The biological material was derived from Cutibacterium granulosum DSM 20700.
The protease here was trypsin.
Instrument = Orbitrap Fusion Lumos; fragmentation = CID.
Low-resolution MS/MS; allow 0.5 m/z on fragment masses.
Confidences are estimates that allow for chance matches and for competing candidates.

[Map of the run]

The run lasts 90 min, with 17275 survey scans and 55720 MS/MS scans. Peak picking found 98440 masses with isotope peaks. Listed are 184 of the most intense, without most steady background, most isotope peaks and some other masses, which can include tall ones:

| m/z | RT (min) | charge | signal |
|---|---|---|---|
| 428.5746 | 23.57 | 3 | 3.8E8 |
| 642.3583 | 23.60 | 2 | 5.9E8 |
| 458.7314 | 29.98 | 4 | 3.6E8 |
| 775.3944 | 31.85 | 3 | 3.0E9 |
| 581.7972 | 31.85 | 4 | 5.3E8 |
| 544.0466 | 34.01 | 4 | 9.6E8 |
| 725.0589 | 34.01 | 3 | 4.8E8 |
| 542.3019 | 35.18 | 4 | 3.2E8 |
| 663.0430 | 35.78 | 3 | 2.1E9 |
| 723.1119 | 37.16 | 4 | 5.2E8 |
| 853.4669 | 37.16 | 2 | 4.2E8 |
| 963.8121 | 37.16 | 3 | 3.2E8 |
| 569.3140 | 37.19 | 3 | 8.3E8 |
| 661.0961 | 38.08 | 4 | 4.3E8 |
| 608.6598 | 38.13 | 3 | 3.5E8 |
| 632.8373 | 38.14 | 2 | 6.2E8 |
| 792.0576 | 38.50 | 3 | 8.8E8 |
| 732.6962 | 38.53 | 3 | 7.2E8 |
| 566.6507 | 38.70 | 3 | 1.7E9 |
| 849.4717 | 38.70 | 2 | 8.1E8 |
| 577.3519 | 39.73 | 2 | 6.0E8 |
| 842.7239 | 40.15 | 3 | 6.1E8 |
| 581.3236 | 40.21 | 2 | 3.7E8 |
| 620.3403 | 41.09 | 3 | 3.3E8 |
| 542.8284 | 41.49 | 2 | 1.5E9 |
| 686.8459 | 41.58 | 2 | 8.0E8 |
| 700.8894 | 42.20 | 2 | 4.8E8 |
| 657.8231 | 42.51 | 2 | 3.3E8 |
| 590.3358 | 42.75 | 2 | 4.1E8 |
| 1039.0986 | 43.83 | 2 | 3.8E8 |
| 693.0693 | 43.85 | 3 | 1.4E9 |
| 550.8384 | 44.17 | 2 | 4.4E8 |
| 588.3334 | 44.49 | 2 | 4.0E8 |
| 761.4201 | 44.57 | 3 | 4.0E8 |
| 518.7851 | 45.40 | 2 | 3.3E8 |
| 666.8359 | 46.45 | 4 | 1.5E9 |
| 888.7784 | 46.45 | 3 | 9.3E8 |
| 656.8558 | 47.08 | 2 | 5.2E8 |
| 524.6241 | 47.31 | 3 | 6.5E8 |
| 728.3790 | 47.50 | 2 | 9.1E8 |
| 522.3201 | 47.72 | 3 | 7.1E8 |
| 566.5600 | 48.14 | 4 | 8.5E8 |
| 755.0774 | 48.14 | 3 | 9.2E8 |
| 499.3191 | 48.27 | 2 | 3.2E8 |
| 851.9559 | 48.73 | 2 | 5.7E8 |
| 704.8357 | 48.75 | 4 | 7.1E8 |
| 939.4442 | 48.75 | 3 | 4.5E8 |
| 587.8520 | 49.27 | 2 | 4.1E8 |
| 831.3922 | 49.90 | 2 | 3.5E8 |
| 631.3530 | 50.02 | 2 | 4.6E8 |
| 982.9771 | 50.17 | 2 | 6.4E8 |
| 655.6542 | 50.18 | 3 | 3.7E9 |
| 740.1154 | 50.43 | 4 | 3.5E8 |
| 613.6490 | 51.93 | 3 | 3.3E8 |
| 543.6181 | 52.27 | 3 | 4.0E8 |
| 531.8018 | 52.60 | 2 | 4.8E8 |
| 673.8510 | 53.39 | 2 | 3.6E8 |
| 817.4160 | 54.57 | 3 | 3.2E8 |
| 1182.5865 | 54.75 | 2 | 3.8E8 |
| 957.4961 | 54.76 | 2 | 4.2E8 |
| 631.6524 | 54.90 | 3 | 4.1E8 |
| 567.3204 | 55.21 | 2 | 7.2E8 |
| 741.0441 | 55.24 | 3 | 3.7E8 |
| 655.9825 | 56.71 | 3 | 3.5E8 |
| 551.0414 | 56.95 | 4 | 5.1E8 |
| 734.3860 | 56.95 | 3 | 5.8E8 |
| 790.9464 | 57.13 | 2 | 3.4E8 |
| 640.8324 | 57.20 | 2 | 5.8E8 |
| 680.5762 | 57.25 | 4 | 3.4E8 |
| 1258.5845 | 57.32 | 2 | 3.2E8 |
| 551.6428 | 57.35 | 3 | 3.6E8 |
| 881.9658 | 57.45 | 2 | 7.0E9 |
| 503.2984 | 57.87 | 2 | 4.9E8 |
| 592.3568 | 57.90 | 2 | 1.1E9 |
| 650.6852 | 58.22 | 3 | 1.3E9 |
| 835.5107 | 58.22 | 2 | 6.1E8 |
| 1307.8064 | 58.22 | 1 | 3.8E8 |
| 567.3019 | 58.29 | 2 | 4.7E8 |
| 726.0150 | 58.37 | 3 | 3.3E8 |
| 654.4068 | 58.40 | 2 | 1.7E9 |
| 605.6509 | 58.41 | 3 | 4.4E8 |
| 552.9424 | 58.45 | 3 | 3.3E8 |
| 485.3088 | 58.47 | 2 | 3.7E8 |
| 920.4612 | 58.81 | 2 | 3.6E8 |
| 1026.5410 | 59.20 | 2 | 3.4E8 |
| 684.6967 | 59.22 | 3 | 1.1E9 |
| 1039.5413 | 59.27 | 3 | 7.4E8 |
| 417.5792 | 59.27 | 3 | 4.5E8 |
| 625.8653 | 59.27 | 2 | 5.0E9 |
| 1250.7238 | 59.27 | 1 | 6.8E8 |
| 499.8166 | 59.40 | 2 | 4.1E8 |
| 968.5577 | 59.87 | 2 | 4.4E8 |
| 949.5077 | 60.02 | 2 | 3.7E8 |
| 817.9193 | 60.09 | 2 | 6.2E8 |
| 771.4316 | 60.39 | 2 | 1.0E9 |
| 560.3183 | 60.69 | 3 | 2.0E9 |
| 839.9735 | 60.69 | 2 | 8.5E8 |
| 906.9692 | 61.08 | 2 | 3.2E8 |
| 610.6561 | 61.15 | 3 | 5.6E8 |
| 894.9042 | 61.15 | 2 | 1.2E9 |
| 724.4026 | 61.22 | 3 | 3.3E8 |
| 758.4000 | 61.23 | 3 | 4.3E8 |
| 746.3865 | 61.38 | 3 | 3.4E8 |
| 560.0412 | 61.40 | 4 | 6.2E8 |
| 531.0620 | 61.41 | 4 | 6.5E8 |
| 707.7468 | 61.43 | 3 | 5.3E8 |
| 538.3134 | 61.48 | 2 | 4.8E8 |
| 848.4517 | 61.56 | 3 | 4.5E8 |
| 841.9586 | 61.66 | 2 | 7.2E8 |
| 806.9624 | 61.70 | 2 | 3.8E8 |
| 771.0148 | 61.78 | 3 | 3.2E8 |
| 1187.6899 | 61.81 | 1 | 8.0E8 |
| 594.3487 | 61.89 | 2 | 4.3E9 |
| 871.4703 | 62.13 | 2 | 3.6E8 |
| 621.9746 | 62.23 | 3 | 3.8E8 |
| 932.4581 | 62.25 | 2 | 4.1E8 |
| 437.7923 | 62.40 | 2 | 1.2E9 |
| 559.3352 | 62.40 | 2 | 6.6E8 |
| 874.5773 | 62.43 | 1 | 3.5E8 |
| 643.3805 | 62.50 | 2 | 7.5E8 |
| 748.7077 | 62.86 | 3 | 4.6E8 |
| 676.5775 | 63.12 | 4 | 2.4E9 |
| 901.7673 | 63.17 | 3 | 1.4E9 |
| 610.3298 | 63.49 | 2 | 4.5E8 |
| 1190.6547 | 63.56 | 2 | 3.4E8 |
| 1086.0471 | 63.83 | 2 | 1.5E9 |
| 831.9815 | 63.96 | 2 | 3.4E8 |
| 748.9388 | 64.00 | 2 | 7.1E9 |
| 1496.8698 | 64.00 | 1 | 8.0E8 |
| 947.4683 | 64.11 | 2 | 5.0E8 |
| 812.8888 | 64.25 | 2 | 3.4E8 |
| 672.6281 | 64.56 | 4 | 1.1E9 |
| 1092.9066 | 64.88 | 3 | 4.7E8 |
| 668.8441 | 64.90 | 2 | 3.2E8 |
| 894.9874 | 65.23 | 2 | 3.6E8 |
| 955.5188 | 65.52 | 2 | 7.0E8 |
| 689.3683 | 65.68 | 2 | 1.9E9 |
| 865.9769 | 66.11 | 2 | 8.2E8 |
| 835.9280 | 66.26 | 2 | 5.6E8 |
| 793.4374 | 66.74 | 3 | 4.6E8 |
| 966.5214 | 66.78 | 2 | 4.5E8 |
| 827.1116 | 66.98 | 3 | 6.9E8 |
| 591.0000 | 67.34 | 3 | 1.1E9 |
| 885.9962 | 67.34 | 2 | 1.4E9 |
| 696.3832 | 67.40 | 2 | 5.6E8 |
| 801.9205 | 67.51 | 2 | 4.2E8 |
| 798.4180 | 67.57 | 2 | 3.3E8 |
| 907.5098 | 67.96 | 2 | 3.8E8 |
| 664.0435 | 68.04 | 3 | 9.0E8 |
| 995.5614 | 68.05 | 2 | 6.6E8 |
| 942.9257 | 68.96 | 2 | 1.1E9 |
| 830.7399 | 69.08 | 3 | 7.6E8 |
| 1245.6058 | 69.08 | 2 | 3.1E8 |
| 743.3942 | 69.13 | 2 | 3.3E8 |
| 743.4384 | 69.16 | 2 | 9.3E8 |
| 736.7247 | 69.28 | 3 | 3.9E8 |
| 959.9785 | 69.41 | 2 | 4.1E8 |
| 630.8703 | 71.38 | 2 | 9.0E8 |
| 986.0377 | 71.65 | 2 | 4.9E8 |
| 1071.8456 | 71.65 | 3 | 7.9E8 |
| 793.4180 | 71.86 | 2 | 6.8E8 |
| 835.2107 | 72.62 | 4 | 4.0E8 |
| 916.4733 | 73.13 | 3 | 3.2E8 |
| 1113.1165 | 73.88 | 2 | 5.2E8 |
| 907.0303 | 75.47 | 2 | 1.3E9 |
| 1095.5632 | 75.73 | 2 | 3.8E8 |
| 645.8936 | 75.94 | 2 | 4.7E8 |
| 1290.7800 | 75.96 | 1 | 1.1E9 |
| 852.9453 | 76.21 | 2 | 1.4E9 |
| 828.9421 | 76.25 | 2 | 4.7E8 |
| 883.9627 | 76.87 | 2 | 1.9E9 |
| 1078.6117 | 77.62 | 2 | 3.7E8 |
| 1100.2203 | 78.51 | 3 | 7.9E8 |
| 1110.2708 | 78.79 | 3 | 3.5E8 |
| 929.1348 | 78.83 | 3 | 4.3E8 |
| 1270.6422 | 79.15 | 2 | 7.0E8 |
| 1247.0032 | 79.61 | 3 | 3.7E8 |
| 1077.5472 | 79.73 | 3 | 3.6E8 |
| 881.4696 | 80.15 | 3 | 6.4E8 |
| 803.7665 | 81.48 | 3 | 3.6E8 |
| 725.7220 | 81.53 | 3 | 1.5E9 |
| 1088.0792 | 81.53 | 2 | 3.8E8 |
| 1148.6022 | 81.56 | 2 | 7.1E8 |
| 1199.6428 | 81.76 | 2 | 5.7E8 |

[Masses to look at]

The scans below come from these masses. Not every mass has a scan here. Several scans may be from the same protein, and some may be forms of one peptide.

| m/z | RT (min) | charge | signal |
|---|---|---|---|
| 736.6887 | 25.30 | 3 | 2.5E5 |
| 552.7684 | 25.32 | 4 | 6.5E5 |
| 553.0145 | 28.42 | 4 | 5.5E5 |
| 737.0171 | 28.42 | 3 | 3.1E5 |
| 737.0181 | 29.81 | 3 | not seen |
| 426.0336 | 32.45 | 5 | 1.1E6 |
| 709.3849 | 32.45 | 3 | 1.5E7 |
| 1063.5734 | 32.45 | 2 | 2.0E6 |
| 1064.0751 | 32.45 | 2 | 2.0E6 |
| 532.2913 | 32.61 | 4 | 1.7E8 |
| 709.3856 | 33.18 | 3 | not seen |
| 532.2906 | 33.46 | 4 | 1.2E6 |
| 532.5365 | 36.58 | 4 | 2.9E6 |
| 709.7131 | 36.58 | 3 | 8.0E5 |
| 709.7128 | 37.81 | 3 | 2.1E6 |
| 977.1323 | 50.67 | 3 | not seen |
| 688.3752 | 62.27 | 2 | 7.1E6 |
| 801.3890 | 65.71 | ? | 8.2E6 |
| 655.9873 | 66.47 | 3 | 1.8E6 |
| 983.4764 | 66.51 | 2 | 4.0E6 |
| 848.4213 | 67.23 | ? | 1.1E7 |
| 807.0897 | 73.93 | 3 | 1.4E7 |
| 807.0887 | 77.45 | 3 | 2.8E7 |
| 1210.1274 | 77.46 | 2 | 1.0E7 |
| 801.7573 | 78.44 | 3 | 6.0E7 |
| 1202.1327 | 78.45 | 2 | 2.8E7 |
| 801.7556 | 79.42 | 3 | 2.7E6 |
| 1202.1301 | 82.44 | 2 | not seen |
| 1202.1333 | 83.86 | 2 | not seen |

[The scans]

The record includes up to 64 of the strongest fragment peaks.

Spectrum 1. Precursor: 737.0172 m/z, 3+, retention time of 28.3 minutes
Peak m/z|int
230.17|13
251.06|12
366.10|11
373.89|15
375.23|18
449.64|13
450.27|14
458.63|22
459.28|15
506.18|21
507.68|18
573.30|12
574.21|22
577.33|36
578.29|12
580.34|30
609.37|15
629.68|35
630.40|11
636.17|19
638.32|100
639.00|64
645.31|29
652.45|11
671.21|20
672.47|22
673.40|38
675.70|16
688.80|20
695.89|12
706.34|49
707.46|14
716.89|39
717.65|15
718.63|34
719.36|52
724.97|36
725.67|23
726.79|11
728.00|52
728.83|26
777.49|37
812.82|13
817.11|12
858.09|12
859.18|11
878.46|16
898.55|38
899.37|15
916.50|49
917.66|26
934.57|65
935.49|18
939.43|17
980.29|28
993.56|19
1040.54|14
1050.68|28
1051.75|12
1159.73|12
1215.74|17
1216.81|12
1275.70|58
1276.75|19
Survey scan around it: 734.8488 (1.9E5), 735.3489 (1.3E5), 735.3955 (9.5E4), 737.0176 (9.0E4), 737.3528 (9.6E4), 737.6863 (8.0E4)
Ion assignments: 375.23 (y3 +SIR); 506.18 (y4 +M); 577.33 (y5 +A); 706.34 (y6 +E); 777.49 (y7 +A); 878.46 (y8 +T); 993.56 (y9 +D); 1050.68 (y10 +G); 1275.70 (y12 +PQ); 638.32 (y12 2+); 688.80 (y13 2+ +T); 980.29 (y19 2+); 251.06 (b2 +HI); 366.10 (b3 +N[Deamidated]); 574.21 (b5 +AH); 645.31 (b6 +A); 373.89 (b7 2+ +T); 934.57 (b9 +ST); 1159.73 (b11 +PQ); 580.34 (b11 2+); 716.89 (b14 2+ +GDT); 817.11 (b16 2+ +AE); 916.50 (b9-H2O); 578.29 (y5 iso1); 707.46 (y6 iso1); 917.66 (b9-H2O iso1); 935.49 (b9 iso1); 1051.75 (y10 iso1); 1276.75 (y12 iso1)
Candidates:
1) HIN[Deamidated]AHATSTPQGDTAEAMSIR, 0.95

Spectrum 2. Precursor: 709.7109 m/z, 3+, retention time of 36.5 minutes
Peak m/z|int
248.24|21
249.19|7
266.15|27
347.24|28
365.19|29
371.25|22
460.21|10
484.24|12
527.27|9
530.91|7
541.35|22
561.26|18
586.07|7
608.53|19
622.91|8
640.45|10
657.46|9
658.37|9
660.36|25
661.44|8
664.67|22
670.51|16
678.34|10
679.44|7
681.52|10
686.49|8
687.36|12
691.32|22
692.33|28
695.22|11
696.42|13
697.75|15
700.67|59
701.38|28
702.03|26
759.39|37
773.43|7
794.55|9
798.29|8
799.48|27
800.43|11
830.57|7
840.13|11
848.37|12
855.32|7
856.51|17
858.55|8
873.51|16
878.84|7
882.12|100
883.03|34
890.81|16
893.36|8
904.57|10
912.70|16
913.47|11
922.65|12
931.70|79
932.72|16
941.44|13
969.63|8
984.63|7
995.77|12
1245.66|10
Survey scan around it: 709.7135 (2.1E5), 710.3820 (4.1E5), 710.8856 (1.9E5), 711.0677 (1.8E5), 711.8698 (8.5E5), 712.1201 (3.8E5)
Ion assignments: 371.25 (y3 +PVR); 484.24 (y4 +L); 541.35 (y5 +G); 670.51 (y6 +E); 799.48 (y7 +E); 640.45 (y11 2+); 697.75 (y12 2+ +N[Deamidated]); 882.12 (y16 2+); 931.70 (y17 2+ +V); 995.77 (y18 2+ +K); 266.15 (b2 +HK); 365.19 (b3 +V); 848.37 (b8); 608.53 (b11 2+ +TEH); 878.84 (b16 2+); 922.65 (y17-H2O 2+); 248.24 (b2-H2O); 347.24 (b3-H2O); 830.57 (b8-H2O); 800.43 (y7 iso1)
Candidates:
1) HKVPGTIN[Deamidated]TEHLEEGLPVR, 0.95

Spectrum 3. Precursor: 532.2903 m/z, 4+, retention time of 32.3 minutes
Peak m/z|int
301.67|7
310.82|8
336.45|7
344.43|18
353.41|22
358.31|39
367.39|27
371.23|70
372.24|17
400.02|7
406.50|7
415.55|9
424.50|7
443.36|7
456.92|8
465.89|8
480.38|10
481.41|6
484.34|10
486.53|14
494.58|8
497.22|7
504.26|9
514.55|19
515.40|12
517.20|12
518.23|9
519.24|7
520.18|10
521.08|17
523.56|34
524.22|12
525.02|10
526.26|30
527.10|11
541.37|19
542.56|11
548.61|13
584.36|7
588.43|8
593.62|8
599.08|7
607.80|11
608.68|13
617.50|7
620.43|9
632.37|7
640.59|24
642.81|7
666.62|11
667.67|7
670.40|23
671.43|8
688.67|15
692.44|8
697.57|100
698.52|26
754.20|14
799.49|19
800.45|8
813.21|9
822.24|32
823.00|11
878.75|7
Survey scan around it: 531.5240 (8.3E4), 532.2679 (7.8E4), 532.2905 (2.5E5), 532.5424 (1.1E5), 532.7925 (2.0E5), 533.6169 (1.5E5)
Compared with scan 2, this peptide measures about 0.98 Da lighter. Shared peaks include scan 2's b16 2+, y3, y4, y5, y6, y7, y11 2+ and y12 2+.
Ion assignments: 371.23 (y3 +PVR); 484.34 (y4 +L); 541.37 (y5 +G); 670.40 (y6 +E); 799.49 (y7 +E); 456.92 (y8 2+ +L); 640.59 (y11 2+ +TEH); 697.57 (y12 2+ +N); 754.20 (y13 2+ +I); 620.43 (b6); 367.39 (b7 2+ +I); 424.50 (b8 2+ +N); 607.80 (b11 2+ +TEH); 822.24 (b15 2+); 878.75 (b16 2+ +L); 372.24 (y3 iso1); 671.43 (y6 iso1); 800.45 (y7 iso1)
Candidates:
1) HKVPGTINTEHLEEGLPVR, 0.99

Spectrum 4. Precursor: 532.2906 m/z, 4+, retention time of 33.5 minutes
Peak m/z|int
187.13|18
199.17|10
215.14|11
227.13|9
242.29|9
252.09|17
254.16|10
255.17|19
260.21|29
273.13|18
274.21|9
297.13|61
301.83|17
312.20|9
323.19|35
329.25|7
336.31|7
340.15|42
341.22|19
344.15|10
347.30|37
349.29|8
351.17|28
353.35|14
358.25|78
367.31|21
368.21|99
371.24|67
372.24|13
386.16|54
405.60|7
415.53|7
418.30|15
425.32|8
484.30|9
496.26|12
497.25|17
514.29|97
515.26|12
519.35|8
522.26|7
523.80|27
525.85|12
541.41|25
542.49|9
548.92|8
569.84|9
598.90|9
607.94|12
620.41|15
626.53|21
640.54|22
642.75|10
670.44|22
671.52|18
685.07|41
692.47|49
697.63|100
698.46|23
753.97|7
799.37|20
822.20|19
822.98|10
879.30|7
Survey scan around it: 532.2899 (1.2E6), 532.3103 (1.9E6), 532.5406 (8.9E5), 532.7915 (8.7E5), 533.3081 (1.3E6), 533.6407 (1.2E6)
Same precursor as scan 3. The peaks in common include that scan's y3, y4, y5, y6, y7, y11 2+, y12 2+ and y13 2+.
Ion assignments: 371.24 (y3 +PVR); 484.30 (y4 +L); 541.41 (y5 +G); 670.44 (y6 +E); 799.37 (y7 +E); 640.54 (y11 2+); 697.63 (y12 2+ +N); 753.97 (y13 2+ +I); 519.35 (b5); 260.21 (b5 2+); 620.41 (b6 +T); 367.31 (b7 2+ +I); 607.94 (b11 2+); 405.60 (b11 3+); 822.20 (b15 2+); 347.30 (b3-H2O); 372.24 (y3 iso1); 542.49 (y5 iso1)
Candidates:
1) HKVPGTINTEHLEEGLPVR, 0.99

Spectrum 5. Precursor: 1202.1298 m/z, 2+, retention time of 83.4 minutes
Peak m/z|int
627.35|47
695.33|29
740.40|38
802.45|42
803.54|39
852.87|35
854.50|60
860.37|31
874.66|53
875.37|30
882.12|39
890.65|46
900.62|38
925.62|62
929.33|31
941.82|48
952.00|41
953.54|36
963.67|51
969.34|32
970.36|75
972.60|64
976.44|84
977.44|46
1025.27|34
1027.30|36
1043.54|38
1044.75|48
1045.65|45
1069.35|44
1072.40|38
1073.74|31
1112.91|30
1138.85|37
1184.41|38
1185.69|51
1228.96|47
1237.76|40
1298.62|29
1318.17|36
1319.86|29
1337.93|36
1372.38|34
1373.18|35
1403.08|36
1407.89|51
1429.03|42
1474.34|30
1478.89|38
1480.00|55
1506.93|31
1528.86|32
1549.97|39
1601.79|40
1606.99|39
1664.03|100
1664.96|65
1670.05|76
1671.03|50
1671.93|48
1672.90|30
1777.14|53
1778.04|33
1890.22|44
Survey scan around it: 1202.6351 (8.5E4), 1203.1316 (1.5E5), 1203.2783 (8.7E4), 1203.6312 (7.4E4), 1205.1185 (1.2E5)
Ion assignments: 874.66 (y8); 1237.76 (y11 +ESF); 1478.89 (y14 +GAL); 1549.97 (y15 +A); 1606.99 (y16 +G); 1664.03 (y17 +G); 1777.14 (y18 +L); 1890.22 (y19 +L); 627.35 (b6); 854.50 (b9 +LGG); 925.62 (b10 +A); 740.40 (b7 or y14 2+); 1664.96 (y17 iso1); 1778.04 (y18 iso1)
Candidates:
1) SMTGHLLGGAGALESFATVMALLR, 0.90

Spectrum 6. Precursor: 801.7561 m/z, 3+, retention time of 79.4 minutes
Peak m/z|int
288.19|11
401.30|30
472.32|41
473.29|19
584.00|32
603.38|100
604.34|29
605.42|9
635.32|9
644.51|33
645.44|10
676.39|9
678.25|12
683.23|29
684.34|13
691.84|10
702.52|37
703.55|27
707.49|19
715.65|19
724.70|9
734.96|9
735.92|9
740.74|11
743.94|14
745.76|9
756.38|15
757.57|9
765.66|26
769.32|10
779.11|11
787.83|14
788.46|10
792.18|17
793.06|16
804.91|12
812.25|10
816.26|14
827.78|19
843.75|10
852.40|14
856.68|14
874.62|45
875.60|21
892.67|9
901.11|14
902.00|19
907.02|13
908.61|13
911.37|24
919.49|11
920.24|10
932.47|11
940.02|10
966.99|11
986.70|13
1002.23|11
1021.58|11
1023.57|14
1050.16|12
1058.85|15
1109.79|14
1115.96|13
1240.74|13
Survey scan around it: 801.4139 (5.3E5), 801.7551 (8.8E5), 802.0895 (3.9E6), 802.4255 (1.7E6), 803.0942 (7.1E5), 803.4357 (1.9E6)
Ion assignments: 288.19 (y2 +LR); 401.30 (y3 +L); 472.32 (y4 +A); 603.38 (y5 +M); 702.52 (y6 +V); 874.62 (y8 +AT); 1021.58 (y9 +F); 584.00 (b13 2+); 691.84 (b15 2+ +ES); 765.66 (b16 2+ +F); 901.11 (b19 2+ +ATV); 1002.23 (b21 2+ +MA); 1058.85 (b22 2+ +L); 756.38 (b16-H2O 2+); 604.34 (y5 iso1); 875.60 (y8 iso1)
Candidates:
1) SMTGHLLGGAGALESFATVMALLR, 0.90

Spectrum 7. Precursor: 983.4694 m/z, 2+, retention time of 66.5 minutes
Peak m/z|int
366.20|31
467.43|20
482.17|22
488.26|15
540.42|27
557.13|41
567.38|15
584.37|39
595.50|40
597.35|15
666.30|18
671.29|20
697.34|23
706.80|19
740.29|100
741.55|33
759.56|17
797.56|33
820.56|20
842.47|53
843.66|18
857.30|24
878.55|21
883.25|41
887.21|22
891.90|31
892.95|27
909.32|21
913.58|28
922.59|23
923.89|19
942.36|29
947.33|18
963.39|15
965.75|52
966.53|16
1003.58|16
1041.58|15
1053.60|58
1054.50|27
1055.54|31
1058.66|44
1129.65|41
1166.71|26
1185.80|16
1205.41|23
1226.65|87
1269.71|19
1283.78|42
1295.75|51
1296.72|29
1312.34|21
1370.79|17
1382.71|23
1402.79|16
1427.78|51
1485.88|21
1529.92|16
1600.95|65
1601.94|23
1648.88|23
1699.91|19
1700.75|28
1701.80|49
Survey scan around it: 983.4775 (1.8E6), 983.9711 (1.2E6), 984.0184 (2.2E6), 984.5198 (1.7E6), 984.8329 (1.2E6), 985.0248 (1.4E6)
Ion assignments: 366.20 (y3 +TVM[Oxidation]); 584.37 (y5 +FA); 671.29 (y6 +S); 913.58 (y8 +LE); 1041.58 (y10 +GA); 1226.65 (y13 +GGA); 740.29 (b7); 797.56 (b8 +G); 1053.60 (b12); 1166.71 (b13 +L); 1295.75 (b14 +E); 1382.71 (b15 +S); 1529.92 (b16 +F); 1600.95 (b17 +A); 1701.80 (b18 +T); 1054.50 (b12 iso1); 1296.72 (b14 iso1); 1601.94 (b17 iso1)
Candidates:
1) SMTGHLLGGAGALESFATVM[Oxidation], 0.90

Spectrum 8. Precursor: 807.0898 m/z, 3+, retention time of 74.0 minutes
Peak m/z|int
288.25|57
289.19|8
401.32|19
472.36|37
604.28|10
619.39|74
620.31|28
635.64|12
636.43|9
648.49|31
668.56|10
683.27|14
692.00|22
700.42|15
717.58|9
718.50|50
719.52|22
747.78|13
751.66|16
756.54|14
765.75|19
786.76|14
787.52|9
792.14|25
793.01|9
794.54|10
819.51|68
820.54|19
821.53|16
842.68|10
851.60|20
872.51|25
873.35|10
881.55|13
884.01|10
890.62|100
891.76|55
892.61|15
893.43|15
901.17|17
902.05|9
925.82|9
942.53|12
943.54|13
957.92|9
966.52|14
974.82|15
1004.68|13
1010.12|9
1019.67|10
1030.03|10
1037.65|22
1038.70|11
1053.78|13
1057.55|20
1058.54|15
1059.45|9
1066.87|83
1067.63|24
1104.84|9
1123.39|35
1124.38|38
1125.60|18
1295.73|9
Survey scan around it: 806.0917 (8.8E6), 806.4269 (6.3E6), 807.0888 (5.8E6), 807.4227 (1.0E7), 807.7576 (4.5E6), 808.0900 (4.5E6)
Relative to scan 6, the neutral mass is about 16.00 Da heavier. The peaks in common include that scan's b15 2+, b16 2+, b19 2+, y2, y3 and y4. Shifted by that mass, divided by the ion's charge: scan 6's b21 2+ to 1010.12, b22 2+ to 1066.87, y5 to 619.39, y6 to 718.50, y8 to 890.62.
Ion assignments: 288.25 (y2 +LR); 401.32 (y3 +L); 472.36 (y4 +A); 619.39 (y5 +M[Oxidation]); 718.50 (y6 +V); 819.51 (y7 +T); 890.62 (y8 +A); 1037.65 (y9 +F); 1295.73 (b14); 648.49 (b14 2+); 692.00 (b15 2+ +S); 765.75 (b16 2+ +F); 851.60 (b18 2+ +AT); 901.17 (b19 2+ +V); 974.82 (b20 2+ +M[Oxidation]); 1010.12 (b21 2+ +A); 1066.87 (b22 2+ +L); 1123.39 (b23 2+ +L); 700.42 (y6-H2O); 872.51 (y8-H2O); 756.54 (b16-H2O 2+); 792.14 (b17-H2O 2+); 842.68 (b18-H2O 2+); 1057.55 (b22-H2O 2+); 620.31 (y5 iso1); 820.54 (y7 iso1); 873.35 (y8-H2O iso1); 891.76 (y8 iso1); 1038.70 (y9 iso1)
Candidates:
1) SMTGHLLGGAGALESFATVM[Oxidation]ALLR, 0.99

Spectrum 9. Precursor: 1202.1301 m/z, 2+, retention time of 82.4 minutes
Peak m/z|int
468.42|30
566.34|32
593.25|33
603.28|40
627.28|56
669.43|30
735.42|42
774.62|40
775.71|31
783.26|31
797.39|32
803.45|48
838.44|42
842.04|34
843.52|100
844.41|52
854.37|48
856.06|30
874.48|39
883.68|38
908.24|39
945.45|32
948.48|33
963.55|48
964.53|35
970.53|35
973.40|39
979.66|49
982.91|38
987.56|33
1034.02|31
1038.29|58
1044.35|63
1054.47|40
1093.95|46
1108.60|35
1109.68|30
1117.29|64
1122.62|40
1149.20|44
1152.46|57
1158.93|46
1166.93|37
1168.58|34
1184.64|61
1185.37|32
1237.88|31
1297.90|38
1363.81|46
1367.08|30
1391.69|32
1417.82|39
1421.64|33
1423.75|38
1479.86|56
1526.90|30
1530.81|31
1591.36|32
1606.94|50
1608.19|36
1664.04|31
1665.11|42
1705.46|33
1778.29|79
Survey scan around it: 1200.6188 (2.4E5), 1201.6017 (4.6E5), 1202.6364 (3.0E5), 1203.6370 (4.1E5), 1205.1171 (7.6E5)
Same precursor as scan 5. The peaks in common include that scan's b6, b9, y8, y16 and y17.
Ion assignments: 603.28 (y5); 803.45 (y7 +TV); 874.48 (y8 +A); 1108.60 (y10 +SF); 1421.64 (y13 +ALE); 1606.94 (y16 +GAG); 1664.04 (y17 +G); 627.28 (b6); 797.39 (b8 +LG); 854.37 (b9 +G); 1109.68 (y10 iso1)
Candidates:
1) SMTGHLLGGAGALESFATVMALLR, 0.99

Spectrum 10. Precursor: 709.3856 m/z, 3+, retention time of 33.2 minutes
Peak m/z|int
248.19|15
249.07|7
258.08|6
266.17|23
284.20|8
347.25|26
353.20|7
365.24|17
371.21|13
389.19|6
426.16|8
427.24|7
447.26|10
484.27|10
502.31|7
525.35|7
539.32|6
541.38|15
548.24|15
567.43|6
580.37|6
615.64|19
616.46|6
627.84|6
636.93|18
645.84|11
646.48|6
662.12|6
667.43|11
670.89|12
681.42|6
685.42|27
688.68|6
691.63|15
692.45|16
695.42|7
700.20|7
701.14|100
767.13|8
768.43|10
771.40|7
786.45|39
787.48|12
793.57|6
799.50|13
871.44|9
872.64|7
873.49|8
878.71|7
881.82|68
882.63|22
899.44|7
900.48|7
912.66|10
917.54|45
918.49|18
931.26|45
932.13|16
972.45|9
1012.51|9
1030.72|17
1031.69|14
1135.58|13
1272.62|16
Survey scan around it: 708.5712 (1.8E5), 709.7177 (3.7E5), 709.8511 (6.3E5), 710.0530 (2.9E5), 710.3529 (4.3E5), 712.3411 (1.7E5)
The same neutral mass as scan 4, at another charge and at about the same time. Shared peaks include that scan's y3, y4, y5 and y7.
Ion assignments: 371.21 (y3 +PVR); 484.27 (y4 +L); 541.38 (y5 +G); 799.50 (y7 +EE); 912.66 (y8 +L); 525.35 (y9 2+ +H); 881.82 (y16 2+); 931.26 (y17 2+ +V); 266.17 (b2 +HK); 365.24 (b3 +V); 539.32 (b10 2+); 793.57 (b14 2+); 878.71 (b16 2+ +GL); 353.20 (y3-H2O); 248.19 (b2-H2O); 347.25 (b3-H2O); 502.31 (b5-NH3)
Candidates:
1) HKVPGTINTEHLEEGLPVR, 0.90

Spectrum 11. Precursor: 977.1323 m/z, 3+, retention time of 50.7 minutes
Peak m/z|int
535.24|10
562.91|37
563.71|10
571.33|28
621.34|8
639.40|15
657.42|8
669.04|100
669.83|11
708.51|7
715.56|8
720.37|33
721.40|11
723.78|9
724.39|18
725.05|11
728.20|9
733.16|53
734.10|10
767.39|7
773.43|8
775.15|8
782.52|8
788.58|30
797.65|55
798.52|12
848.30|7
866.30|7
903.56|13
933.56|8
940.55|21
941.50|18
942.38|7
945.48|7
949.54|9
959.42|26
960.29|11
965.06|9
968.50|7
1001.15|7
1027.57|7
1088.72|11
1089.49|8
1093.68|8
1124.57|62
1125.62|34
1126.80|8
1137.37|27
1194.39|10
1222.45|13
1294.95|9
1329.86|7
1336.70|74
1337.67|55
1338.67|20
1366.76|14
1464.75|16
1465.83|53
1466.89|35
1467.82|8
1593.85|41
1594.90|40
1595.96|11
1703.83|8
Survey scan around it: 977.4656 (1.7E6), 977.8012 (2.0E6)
Ion assignments: 535.24 (y5); 720.37 (y7 +GQ); 940.55 (y9 +GY); 1027.57 (y10 +S); 1124.57 (y11 +P); 562.91 (y11 2+); 1336.70 (y13 +PD); 669.04 (y13 2+); 1464.75 (y14 +Q); 782.52 (y15 2+ +V); 965.06 (y18 2+ +HDI); 1093.68 (y21 2+ +ADA); 1137.37 (y22 2+ +S); 1222.45 (y24 2+ +GI); 1329.86 (y27 2+ +AGS); 657.42 (b8); 1366.76 (b15); 1465.83 (b16 +V); 1593.85 (b17 +Q); 797.65 (b17 2+); 903.56 (b19 2+ +PD); 773.43 (y15-H2O 2+); 639.40 (b8-H2O); 788.58 (b17-H2O 2+); 733.16 (y14 2+ or b16 2+); 721.40 (y7 iso1); 1125.62 (y11 iso1); 1337.67 (y13 iso1); 1466.89 (b16 iso1); 1594.90 (b17 iso1)
Candidates:
1) GTLAGSGISADAHDIVQPDPSGYGQASAMR, 0.90

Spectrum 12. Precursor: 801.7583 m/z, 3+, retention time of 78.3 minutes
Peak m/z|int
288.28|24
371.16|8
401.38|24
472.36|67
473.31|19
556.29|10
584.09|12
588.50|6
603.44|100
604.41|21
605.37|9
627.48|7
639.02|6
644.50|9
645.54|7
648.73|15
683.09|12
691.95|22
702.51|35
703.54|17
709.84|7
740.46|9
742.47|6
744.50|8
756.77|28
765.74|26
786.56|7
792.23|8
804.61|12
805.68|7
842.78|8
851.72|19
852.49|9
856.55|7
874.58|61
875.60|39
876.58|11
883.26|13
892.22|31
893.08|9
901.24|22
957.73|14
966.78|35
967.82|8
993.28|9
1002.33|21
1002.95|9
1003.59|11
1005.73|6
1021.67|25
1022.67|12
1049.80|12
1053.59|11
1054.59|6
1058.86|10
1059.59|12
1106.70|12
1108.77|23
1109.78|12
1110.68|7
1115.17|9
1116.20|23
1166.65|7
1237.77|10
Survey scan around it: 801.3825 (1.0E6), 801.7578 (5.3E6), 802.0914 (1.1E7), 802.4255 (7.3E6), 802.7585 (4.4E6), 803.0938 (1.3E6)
The same precursor as scan 6. Shared peaks include that scan's b22 2+, y2, y3, y4, y5, y6, y8 and y9.
Ion assignments: 288.28 (y2 +LR); 401.38 (y3 +L); 472.36 (y4 +A); 603.44 (y5 +M); 702.51 (y6 +V); 874.58 (y8 +AT); 1021.67 (y9 +F); 1108.77 (y10 +S); 1237.77 (y11 +E); 627.48 (b6); 740.46 (b7 +L); 1053.59 (b12); 1166.65 (b13 +L); 584.09 (b13 2+); 648.73 (b14 2+ +E); 691.95 (b15 2+ +S); 765.74 (b16 2+ +F); 851.72 (b18 2+ +AT); 901.24 (b19 2+ +V); 966.78 (b20 2+ +M); 1002.33 (b21 2+ +A); 1058.86 (b22 2+ +L); 1115.17 (b23 2+ +L); 786.56 (y7-NH3); 856.55 (y8-H2O); 1003.59 (y9-H2O); 683.09 (b15-H2O 2+); 892.22 (b19-H2O 2+); 957.73 (b20-H2O 2+); 993.28 (b21-H2O 2+); 1049.80 (b22-H2O 2+); 473.31 (y4 iso1); 604.41 (y5 iso1); 703.54 (y6 iso1); 875.60 (y8 iso1); 1022.67 (y9 iso1); 1054.59 (b12 iso1); 1109.78 (y10 iso1)
Candidates:
1) SMTGHLLGGAGALESFATVMALLR, 0.99

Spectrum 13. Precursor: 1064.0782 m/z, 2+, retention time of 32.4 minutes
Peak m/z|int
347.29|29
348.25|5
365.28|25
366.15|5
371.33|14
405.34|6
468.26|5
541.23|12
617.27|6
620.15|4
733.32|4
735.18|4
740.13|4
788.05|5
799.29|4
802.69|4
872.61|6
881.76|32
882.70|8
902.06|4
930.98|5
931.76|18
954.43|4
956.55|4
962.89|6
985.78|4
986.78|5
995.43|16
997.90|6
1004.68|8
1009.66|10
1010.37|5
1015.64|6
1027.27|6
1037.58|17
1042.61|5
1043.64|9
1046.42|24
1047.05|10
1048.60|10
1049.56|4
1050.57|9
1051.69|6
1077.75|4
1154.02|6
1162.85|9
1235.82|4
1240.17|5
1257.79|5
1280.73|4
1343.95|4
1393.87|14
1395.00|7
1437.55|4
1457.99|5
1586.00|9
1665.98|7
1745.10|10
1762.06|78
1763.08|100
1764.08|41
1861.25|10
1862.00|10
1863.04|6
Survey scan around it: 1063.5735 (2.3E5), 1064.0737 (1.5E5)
Ion assignments: 371.33 (y3 +PVR); 541.23 (y5 +GL); 1393.87 (y12); 1762.06 (y16); 881.76 (y16 2+); 1861.25 (y17 +V); 995.43 (y18 2+ +K); 365.28 (b3 +HKV); 1077.75 (b10); 1586.00 (b14); 1745.10 (y16-NH3); 347.29 (b3-H2O); 366.15 (b3 iso1); 1395.00 (y12 iso1); 1763.08 (y16 iso1)
Candidates:
1) HKVPGTINTEHLEEGLPVR at M+1, 0.99

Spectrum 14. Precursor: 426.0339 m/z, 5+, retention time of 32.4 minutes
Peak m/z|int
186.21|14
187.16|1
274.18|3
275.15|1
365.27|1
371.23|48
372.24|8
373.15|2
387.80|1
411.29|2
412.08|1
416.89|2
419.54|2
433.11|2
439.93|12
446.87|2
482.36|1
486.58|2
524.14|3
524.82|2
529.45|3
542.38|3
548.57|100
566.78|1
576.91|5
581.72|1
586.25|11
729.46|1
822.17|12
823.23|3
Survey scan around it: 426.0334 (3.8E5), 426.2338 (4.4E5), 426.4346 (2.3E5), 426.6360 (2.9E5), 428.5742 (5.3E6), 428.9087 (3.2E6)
Ion assignments: 274.18 (y2 +VR); 371.23 (y3 +P); 186.21 (y3 2+); 486.58 (b13 3+); 529.45 (b14 3+ +E); 822.17 (b15 2+ +G); 548.57 (b15 3+); 586.25 (b16 3+ +L); 372.24 (y3 iso1)
Candidates:
1) HKVPGTINTEHLEEGLPVR, 0.90

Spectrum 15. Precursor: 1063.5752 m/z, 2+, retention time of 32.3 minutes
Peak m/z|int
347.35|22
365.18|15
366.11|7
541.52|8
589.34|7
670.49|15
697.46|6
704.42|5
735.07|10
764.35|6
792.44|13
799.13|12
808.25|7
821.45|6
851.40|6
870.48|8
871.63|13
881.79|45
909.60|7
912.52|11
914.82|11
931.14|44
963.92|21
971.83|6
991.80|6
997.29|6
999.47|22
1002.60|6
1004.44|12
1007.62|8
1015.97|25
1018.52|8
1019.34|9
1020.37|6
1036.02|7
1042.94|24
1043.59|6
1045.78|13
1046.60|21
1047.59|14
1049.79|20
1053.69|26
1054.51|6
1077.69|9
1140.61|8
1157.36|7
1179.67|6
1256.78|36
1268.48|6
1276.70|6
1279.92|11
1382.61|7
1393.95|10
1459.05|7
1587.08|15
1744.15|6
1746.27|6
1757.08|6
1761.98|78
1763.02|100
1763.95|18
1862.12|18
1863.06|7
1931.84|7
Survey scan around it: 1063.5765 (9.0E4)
Same neutral mass as scan 10, in a different charge state. The peaks in common include that scan's b3, y5, y8, y16 2+ and y17 2+.
Ion assignments: 541.52 (y5); 670.49 (y6 +E); 912.52 (y8 +LE); 1049.79 (y9 +H); 1279.92 (y11 +TE); 1393.95 (y12 +N); 697.46 (y12 2+); 1761.98 (y16); 881.79 (y16 2+); 931.14 (y17 2+ +V); 365.18 (b3 +HKV); 1077.69 (b10); 347.35 (b3-H2O); 1763.02 (y16 iso1)
Candidates:
1) HKVPGTINTEHLEEGLPVR, 0.99

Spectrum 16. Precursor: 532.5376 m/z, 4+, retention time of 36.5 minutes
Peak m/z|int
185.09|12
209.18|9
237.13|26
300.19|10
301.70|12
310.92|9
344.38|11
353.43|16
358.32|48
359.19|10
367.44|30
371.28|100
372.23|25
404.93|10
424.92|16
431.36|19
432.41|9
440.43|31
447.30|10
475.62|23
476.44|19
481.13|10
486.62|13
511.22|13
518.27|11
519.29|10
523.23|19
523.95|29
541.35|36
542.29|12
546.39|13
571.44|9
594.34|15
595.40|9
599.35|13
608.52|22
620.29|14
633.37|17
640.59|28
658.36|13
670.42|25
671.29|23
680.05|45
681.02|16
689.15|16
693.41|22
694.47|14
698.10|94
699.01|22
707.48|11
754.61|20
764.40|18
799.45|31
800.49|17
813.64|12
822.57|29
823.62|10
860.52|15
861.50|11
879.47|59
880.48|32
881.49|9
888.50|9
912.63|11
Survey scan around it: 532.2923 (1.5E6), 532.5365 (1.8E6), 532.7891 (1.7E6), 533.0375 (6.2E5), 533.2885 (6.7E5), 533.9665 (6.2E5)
The same neutral mass as scan 2, in a different charge state and at about the same time. The peaks in common include scan 2's b11 2+, y3, y5, y6, y7, y11 2+ and y12 2+.
Ion assignments: 371.28 (y3 +PVR); 541.35 (y5 +GL); 670.42 (y6 +E); 799.45 (y7 +E); 912.63 (y8 +L); 640.59 (y11 2+ +TEH); 698.10 (y12 2+ +N[Deamidated]); 754.61 (y13 2+ +I); 620.29 (b6); 310.92 (b6 2+); 367.44 (b7 2+ +I); 424.92 (b8 2+ +N[Deamidated]); 475.62 (b9 2+ +T); 608.52 (b11 2+ +EH); 822.57 (b15 2+); 372.23 (y3 iso1); 542.29 (y5 iso1); 800.49 (y7 iso1)
Candidates:
1) HKVPGTIN[Deamidated]TEHLEEGLPVR, 0.95

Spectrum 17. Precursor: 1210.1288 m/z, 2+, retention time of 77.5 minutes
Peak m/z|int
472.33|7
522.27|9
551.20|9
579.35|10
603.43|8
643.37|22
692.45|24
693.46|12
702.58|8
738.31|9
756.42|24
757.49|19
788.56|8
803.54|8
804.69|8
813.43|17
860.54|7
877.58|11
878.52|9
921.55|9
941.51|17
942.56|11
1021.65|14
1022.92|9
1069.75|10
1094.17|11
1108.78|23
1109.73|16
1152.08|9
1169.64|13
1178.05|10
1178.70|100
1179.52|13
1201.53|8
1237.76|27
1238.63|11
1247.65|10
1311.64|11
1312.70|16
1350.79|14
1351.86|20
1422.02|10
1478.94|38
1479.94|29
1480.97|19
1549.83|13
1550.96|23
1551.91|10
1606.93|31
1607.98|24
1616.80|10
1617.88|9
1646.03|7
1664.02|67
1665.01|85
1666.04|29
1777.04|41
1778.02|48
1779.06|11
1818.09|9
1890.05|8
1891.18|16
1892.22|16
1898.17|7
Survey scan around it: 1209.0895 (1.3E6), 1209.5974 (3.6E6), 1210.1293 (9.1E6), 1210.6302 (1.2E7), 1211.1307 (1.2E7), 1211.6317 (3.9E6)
Against scan 12, this peptide measures about 15.99 Da heavier. Shared peaks include scan 12's y4, y5, y6, y9, y10 and y11. Moved by the same mass: that scan's b6 to 643.37, b7 to 756.42.
Ion assignments: 472.33 (y4); 603.43 (y5 +M); 702.58 (y6 +V); 803.54 (y7 +T); 1021.65 (y9 +FA); 1108.78 (y10 +S); 1237.76 (y11 +E); 1350.79 (y12 +L); 1478.94 (y14 +GA); 1549.83 (y15 +A); 1606.93 (y16 +G); 1664.02 (y17 +G); 1777.04 (y18 +L); 1890.05 (y19 +L); 643.37 (b6); 756.42 (b7 +L); 813.43 (b8 +G); 941.51 (b10 +GA); 1311.64 (b14); 1616.80 (b17 +SFA); 1646.03 (y17-H2O); 1201.53 (precursor-H2O 2+); 942.56 (b10 iso1); 1109.73 (y10 iso1); 1238.63 (y11 iso1); 1479.94 (y14 iso1); 1607.98 (y16 iso1); 1617.88 (b17 iso1); 1665.01 (y17 iso1); 1778.02 (y18 iso1)
Candidates:
1) SM[Oxidation]TGHLLGGAGALESFATVMALLR, 0.99

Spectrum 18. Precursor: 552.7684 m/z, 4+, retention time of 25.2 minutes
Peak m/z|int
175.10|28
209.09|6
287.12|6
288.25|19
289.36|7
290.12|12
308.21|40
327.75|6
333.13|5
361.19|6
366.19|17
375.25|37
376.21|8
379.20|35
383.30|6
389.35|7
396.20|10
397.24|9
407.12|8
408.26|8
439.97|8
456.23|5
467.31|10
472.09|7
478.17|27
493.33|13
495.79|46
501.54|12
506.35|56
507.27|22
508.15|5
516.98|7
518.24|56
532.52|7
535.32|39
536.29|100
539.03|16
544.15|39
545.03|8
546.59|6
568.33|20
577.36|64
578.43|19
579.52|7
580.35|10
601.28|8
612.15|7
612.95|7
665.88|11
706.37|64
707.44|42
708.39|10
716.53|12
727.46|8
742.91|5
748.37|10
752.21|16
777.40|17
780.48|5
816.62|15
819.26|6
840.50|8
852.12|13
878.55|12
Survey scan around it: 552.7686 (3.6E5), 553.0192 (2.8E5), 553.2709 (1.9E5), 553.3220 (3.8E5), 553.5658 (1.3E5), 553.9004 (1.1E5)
Relative to scan 1, this peptide measures about 0.99 Da lighter. The peaks in common include scan 1's b14 2+, b16 2+, y3, y4, y5, y6 and y7.
Ion assignments: 175.10 (y1 +R); 288.25 (y2 +I); 375.25 (y3 +S); 506.35 (y4 +M); 577.36 (y5 +A); 706.37 (y6 +E); 777.40 (y7 +A); 389.35 (y7 2+); 439.97 (y8 2+ +T); 287.12 (b5 2+); 467.31 (b9 2+); 665.88 (b13 2+); 716.53 (b14 2+ +T); 478.17 (b14 3+); 752.21 (b15 2+ +A); 816.62 (b16 2+ +E); 852.12 (b17 2+ +A); 568.33 (b17 3+); 727.46 (b7-H2O); 742.91 (b15-H2O 2+); 878.55 (y8 or y17-NH3 2+); 376.21 (y3 iso1); 507.27 (y4 iso1); 578.43 (y5 iso1)
Candidates:
1) HINAHATSTPQGDTAEAMSIR, 0.99

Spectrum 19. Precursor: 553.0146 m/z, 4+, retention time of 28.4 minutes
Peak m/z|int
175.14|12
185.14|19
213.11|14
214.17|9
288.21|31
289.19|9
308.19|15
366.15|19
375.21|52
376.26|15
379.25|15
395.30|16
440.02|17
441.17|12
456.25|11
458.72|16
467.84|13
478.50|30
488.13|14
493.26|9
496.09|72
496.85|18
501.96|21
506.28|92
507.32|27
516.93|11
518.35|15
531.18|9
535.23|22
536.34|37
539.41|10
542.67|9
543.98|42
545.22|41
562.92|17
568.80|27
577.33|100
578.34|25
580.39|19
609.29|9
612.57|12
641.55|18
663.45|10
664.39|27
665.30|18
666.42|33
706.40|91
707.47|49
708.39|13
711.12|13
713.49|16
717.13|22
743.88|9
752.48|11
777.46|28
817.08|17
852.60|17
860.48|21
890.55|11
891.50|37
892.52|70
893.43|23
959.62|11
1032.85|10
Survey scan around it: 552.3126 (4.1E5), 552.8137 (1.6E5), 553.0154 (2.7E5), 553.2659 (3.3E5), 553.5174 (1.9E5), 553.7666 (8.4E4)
Same neutral mass as scan 1, in a different charge state and at about the same time. Recurring here: scan 1's b11 2+, b14 2+, b16 2+, y3, y4, y5, y6 and y7.
Ion assignments: 175.14 (y1 +R); 288.21 (y2 +I); 375.21 (y3 +S); 506.28 (y4 +M); 577.33 (y5 +A); 706.40 (y6 +E); 777.46 (y7 +A); 366.15 (b3 +HIN[Deamidated]); 467.84 (b9 2+); 580.39 (b11 2+ +PQ); 666.42 (b13 2+ +GD); 717.13 (b14 2+ +T); 752.48 (b15 2+ +A); 817.08 (b16 2+ +E); 852.60 (b17 2+ +A); 860.48 (y8-H2O); 376.26 (y3 iso1); 507.32 (y4 iso1); 578.34 (y5 iso1); 707.47 (y6 iso1)
Candidates:
1) HIN[Deamidated]AHATSTPQGDTAEAMSIR, 0.85

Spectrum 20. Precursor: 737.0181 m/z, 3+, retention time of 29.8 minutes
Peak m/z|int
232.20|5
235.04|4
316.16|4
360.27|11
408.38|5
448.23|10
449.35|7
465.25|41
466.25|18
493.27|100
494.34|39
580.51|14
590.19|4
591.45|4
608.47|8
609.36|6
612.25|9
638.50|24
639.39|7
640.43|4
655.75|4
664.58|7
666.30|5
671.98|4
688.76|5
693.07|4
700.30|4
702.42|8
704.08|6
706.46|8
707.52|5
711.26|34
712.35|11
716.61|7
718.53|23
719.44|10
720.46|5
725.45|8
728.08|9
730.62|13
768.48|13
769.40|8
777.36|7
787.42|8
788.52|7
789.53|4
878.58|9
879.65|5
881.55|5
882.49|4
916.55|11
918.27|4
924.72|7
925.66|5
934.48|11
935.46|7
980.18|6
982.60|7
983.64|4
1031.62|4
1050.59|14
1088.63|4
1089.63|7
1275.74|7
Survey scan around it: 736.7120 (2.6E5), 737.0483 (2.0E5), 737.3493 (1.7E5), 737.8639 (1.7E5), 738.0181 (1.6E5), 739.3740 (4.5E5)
Same precursor as scan 1. Recurring here: that scan's b11 2+, y6, y7, y8, y10, y12, y12 2+ and y19 2+.
Ion assignments: 706.46 (y6); 777.36 (y7 +A); 878.58 (y8 +T); 1050.59 (y10 +GD); 1275.74 (y12 +PQ); 638.50 (y12 2+); 980.18 (y19 2+); 934.48 (b9); 1031.62 (b10 +P); 580.51 (b11 2+ +Q); 666.30 (b13 2+ +GD); 918.27 (b18 2+); 916.55 (b9-H2O); 718.53 (a7); 879.65 (y8 iso1); 935.46 (b9 iso1)
Candidates:
1) HIN[Deamidated]AHATSTPQGDTAEAMSIR, 0.85

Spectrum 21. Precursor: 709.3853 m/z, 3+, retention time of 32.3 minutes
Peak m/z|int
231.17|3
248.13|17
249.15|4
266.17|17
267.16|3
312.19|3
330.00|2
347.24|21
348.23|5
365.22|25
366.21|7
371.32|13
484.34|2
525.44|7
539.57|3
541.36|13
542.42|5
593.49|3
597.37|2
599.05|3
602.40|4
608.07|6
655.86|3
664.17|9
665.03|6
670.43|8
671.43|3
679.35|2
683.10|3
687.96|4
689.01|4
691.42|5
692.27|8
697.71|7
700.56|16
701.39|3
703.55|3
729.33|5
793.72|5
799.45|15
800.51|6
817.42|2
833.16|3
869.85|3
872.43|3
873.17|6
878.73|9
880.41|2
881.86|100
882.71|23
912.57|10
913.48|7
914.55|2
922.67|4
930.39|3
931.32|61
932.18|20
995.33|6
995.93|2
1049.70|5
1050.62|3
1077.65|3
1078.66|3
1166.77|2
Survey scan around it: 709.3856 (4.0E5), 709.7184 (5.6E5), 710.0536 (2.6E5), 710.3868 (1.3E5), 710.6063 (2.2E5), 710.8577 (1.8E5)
The same neutral mass as scan 4, in a different charge state. The peaks in common include that scan's y3, y4, y5, y6 and y7.
Ion assignments: 371.32 (y3 +PVR); 484.34 (y4 +L); 541.36 (y5 +G); 670.43 (y6 +E); 799.45 (y7 +E); 912.57 (y8 +L); 1049.70 (y9 +H); 525.44 (y9 2+); 833.16 (y15 2+); 881.86 (y16 2+ +P); 931.32 (y17 2+ +V); 266.17 (b2 +HK); 365.22 (b3 +V); 1077.65 (b10); 878.73 (b16 2+); 248.13 (b2-H2O); 347.24 (b3-H2O); 602.40 (b6-H2O); 664.17 (b12 2+ or y18 3+); 366.21 (b3 iso1); 542.42 (y5 iso1); 671.43 (y6 iso1); 800.51 (y7 iso1); 913.48 (y8 iso1); 1050.62 (y9 iso1); 1078.66 (b10 iso1)
Candidates:
1) HKVPGTINTEHLEEGLPVR, 0.99

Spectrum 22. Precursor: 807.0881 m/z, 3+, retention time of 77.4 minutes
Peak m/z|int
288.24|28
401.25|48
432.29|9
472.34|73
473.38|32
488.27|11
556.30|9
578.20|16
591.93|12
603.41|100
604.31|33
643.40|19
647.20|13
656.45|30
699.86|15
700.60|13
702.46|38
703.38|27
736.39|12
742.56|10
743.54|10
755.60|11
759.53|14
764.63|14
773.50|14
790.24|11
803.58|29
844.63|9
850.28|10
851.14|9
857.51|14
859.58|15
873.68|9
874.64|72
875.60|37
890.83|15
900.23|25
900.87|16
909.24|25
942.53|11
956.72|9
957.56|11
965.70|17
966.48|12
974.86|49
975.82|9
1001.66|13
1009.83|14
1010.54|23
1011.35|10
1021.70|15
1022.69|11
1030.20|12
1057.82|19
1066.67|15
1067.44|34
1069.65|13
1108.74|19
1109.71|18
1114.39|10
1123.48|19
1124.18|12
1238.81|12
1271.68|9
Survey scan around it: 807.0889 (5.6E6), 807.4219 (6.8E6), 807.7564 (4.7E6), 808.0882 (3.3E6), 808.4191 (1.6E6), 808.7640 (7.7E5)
The same neutral mass as scan 17, at another charge and at about the same time. Recurring here: scan 17's b6, y4, y5, y6, y7, y9 and y10.
Ion assignments: 288.24 (y2 +LR); 401.25 (y3 +L); 472.34 (y4 +A); 603.41 (y5 +M); 702.46 (y6 +V); 803.58 (y7 +T); 874.64 (y8 +A); 1021.70 (y9 +F); 1108.74 (y10 +S); 643.40 (b6); 1069.65 (b12); 591.93 (b13 2+ +L); 656.45 (b14 2+ +E); 699.86 (b15 2+ +S); 773.50 (b16 2+ +F); 859.58 (b18 2+ +AT); 909.24 (b19 2+ +V); 974.86 (b20 2+ +M); 1066.67 (b22 2+ +AL); 1123.48 (b23 2+ +L); 857.51 (y8-NH3); 764.63 (b16-H2O 2+); 900.23 (b19-H2O 2+); 965.70 (b20-H2O 2+); 604.31 (y5 iso1); 875.60 (y8 iso1); 1022.69 (y9 iso1)
Candidates:
1) SM[Oxidation]TGHLLGGAGALESFATVMALLR, 0.98

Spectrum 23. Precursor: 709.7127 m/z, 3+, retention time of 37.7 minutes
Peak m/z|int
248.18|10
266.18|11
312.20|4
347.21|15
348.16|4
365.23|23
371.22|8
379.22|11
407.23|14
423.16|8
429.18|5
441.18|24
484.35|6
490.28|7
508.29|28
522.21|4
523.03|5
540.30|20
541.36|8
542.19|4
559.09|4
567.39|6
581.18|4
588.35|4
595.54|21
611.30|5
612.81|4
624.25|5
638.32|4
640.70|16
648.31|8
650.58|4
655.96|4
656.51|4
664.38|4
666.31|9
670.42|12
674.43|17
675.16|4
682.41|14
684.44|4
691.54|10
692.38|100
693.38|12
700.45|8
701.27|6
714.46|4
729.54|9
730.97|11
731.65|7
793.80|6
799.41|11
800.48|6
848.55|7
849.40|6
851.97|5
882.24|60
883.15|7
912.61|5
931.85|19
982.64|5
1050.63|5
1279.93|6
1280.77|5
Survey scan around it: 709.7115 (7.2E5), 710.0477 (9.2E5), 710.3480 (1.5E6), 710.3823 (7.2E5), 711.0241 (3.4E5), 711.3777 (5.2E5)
Same neutral mass as scan 16, at another charge. The peaks in common include scan 16's y3, y5, y6, y7, y8 and y11 2+.
Ion assignments: 371.22 (y3 +PVR); 484.35 (y4 +L); 541.36 (y5 +G); 670.42 (y6 +E); 799.41 (y7 +E); 912.61 (y8 +L); 640.70 (y11 2+ +TEH); 882.24 (y16 2+); 931.85 (y17 2+ +V); 266.18 (b2 +HK); 365.23 (b3 +V); 848.55 (b8); 729.54 (b13 2+); 248.18 (b2-H2O); 347.21 (b3-H2O); 542.19 (y5 iso1); 800.48 (y7 iso1)
Candidates:
1) HKVPGTIN[Deamidated]TEHLEEGLPVR, 0.90

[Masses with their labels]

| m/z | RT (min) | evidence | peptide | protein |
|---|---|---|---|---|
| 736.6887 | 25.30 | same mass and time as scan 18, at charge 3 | HINAHATSTPQGDTAEAMSIR | 3-oxoacyl-ACP synthase (A0A9X5LSS4) |
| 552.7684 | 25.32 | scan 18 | HINAHATSTPQGDTAEAMSIR | 3-oxoacyl-ACP synthase (A0A9X5LSS4) |
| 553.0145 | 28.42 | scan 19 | HIN[Deamidated]AHATSTPQGDTAEAMSIR | 3-oxoacyl-ACP synthase (A0A9X5LSS4) |
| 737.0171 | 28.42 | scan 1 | HIN[Deamidated]AHATSTPQGDTAEAMSIR | 3-oxoacyl-ACP synthase (A0A9X5LSS4) |
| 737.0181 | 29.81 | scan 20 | HIN[Deamidated]AHATSTPQGDTAEAMSIR | 3-oxoacyl-ACP synthase (A0A9X5LSS4) |
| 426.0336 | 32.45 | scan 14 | HKVPGTINTEHLEEGLPVR | 3-oxoacyl-ACP synthase (A0A9X5LSS4) |
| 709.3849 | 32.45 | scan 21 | HKVPGTINTEHLEEGLPVR | 3-oxoacyl-ACP synthase (A0A9X5LSS4) |
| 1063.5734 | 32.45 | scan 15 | HKVPGTINTEHLEEGLPVR | 3-oxoacyl-ACP synthase (A0A9X5LSS4) |
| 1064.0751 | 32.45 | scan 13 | HKVPGTINTEHLEEGLPVR at M+1 | 3-oxoacyl-ACP synthase (A0A9X5LSS4) |
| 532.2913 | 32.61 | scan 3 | HKVPGTINTEHLEEGLPVR | 3-oxoacyl-ACP synthase (A0A9X5LSS4) |
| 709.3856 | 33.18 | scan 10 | HKVPGTINTEHLEEGLPVR | 3-oxoacyl-ACP synthase (A0A9X5LSS4) |
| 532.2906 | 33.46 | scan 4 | HKVPGTINTEHLEEGLPVR | 3-oxoacyl-ACP synthase (A0A9X5LSS4) |
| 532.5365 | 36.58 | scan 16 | HKVPGTIN[Deamidated]TEHLEEGLPVR | 3-oxoacyl-ACP synthase (A0A9X5LSS4) |
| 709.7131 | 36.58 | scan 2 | HKVPGTIN[Deamidated]TEHLEEGLPVR | 3-oxoacyl-ACP synthase (A0A9X5LSS4) |
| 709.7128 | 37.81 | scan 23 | HKVPGTIN[Deamidated]TEHLEEGLPVR | 3-oxoacyl-ACP synthase (A0A9X5LSS4) |
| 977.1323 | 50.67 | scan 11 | GTLAGSGISADAHDIVQPDPSGYGQASAMR | 3-oxoacyl-ACP synthase (A0A9X5LSS4) |
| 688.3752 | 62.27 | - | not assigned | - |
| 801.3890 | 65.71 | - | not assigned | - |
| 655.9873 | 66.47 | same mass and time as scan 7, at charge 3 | SMTGHLLGGAGALESFATVM[Oxidation] | 3-oxoacyl-ACP synthase (A0A9X5LSS4) |
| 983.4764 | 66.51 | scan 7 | SMTGHLLGGAGALESFATVM[Oxidation] | 3-oxoacyl-ACP synthase (A0A9X5LSS4) |
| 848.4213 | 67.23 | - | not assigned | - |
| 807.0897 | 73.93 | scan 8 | SMTGHLLGGAGALESFATVM[Oxidation]ALLR | 3-oxoacyl-ACP synthase (A0A9X5LSS4) |
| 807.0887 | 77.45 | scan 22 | SM[Oxidation]TGHLLGGAGALESFATVMALLR | 3-oxoacyl-ACP synthase (A0A9X5LSS4) |
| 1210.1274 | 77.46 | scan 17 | SM[Oxidation]TGHLLGGAGALESFATVMALLR | 3-oxoacyl-ACP synthase (A0A9X5LSS4) |
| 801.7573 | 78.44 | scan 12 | SMTGHLLGGAGALESFATVMALLR | 3-oxoacyl-ACP synthase (A0A9X5LSS4) |
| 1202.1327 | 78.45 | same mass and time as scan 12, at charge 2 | SMTGHLLGGAGALESFATVMALLR | 3-oxoacyl-ACP synthase (A0A9X5LSS4) |
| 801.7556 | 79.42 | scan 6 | SMTGHLLGGAGALESFATVMALLR | 3-oxoacyl-ACP synthase (A0A9X5LSS4) |
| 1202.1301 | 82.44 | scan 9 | SMTGHLLGGAGALESFATVMALLR | 3-oxoacyl-ACP synthase (A0A9X5LSS4) |
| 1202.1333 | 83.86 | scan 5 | SMTGHLLGGAGALESFATVMALLR | 3-oxoacyl-ACP synthase (A0A9X5LSS4) |

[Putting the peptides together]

- Scans 1, 2, 3, 4, 5, 6, 7, 8, 9, 10, 11, 12, 13, 14, 15, 16, 17, 18, 19, 20, 21, 22 and 23: 5 peptides of 3-oxoacyl-ACP synthase (L860_07715, A0A9X5LSS4). These scans cover residues 263-292, 307-327 and 344-386 of its 424 residues.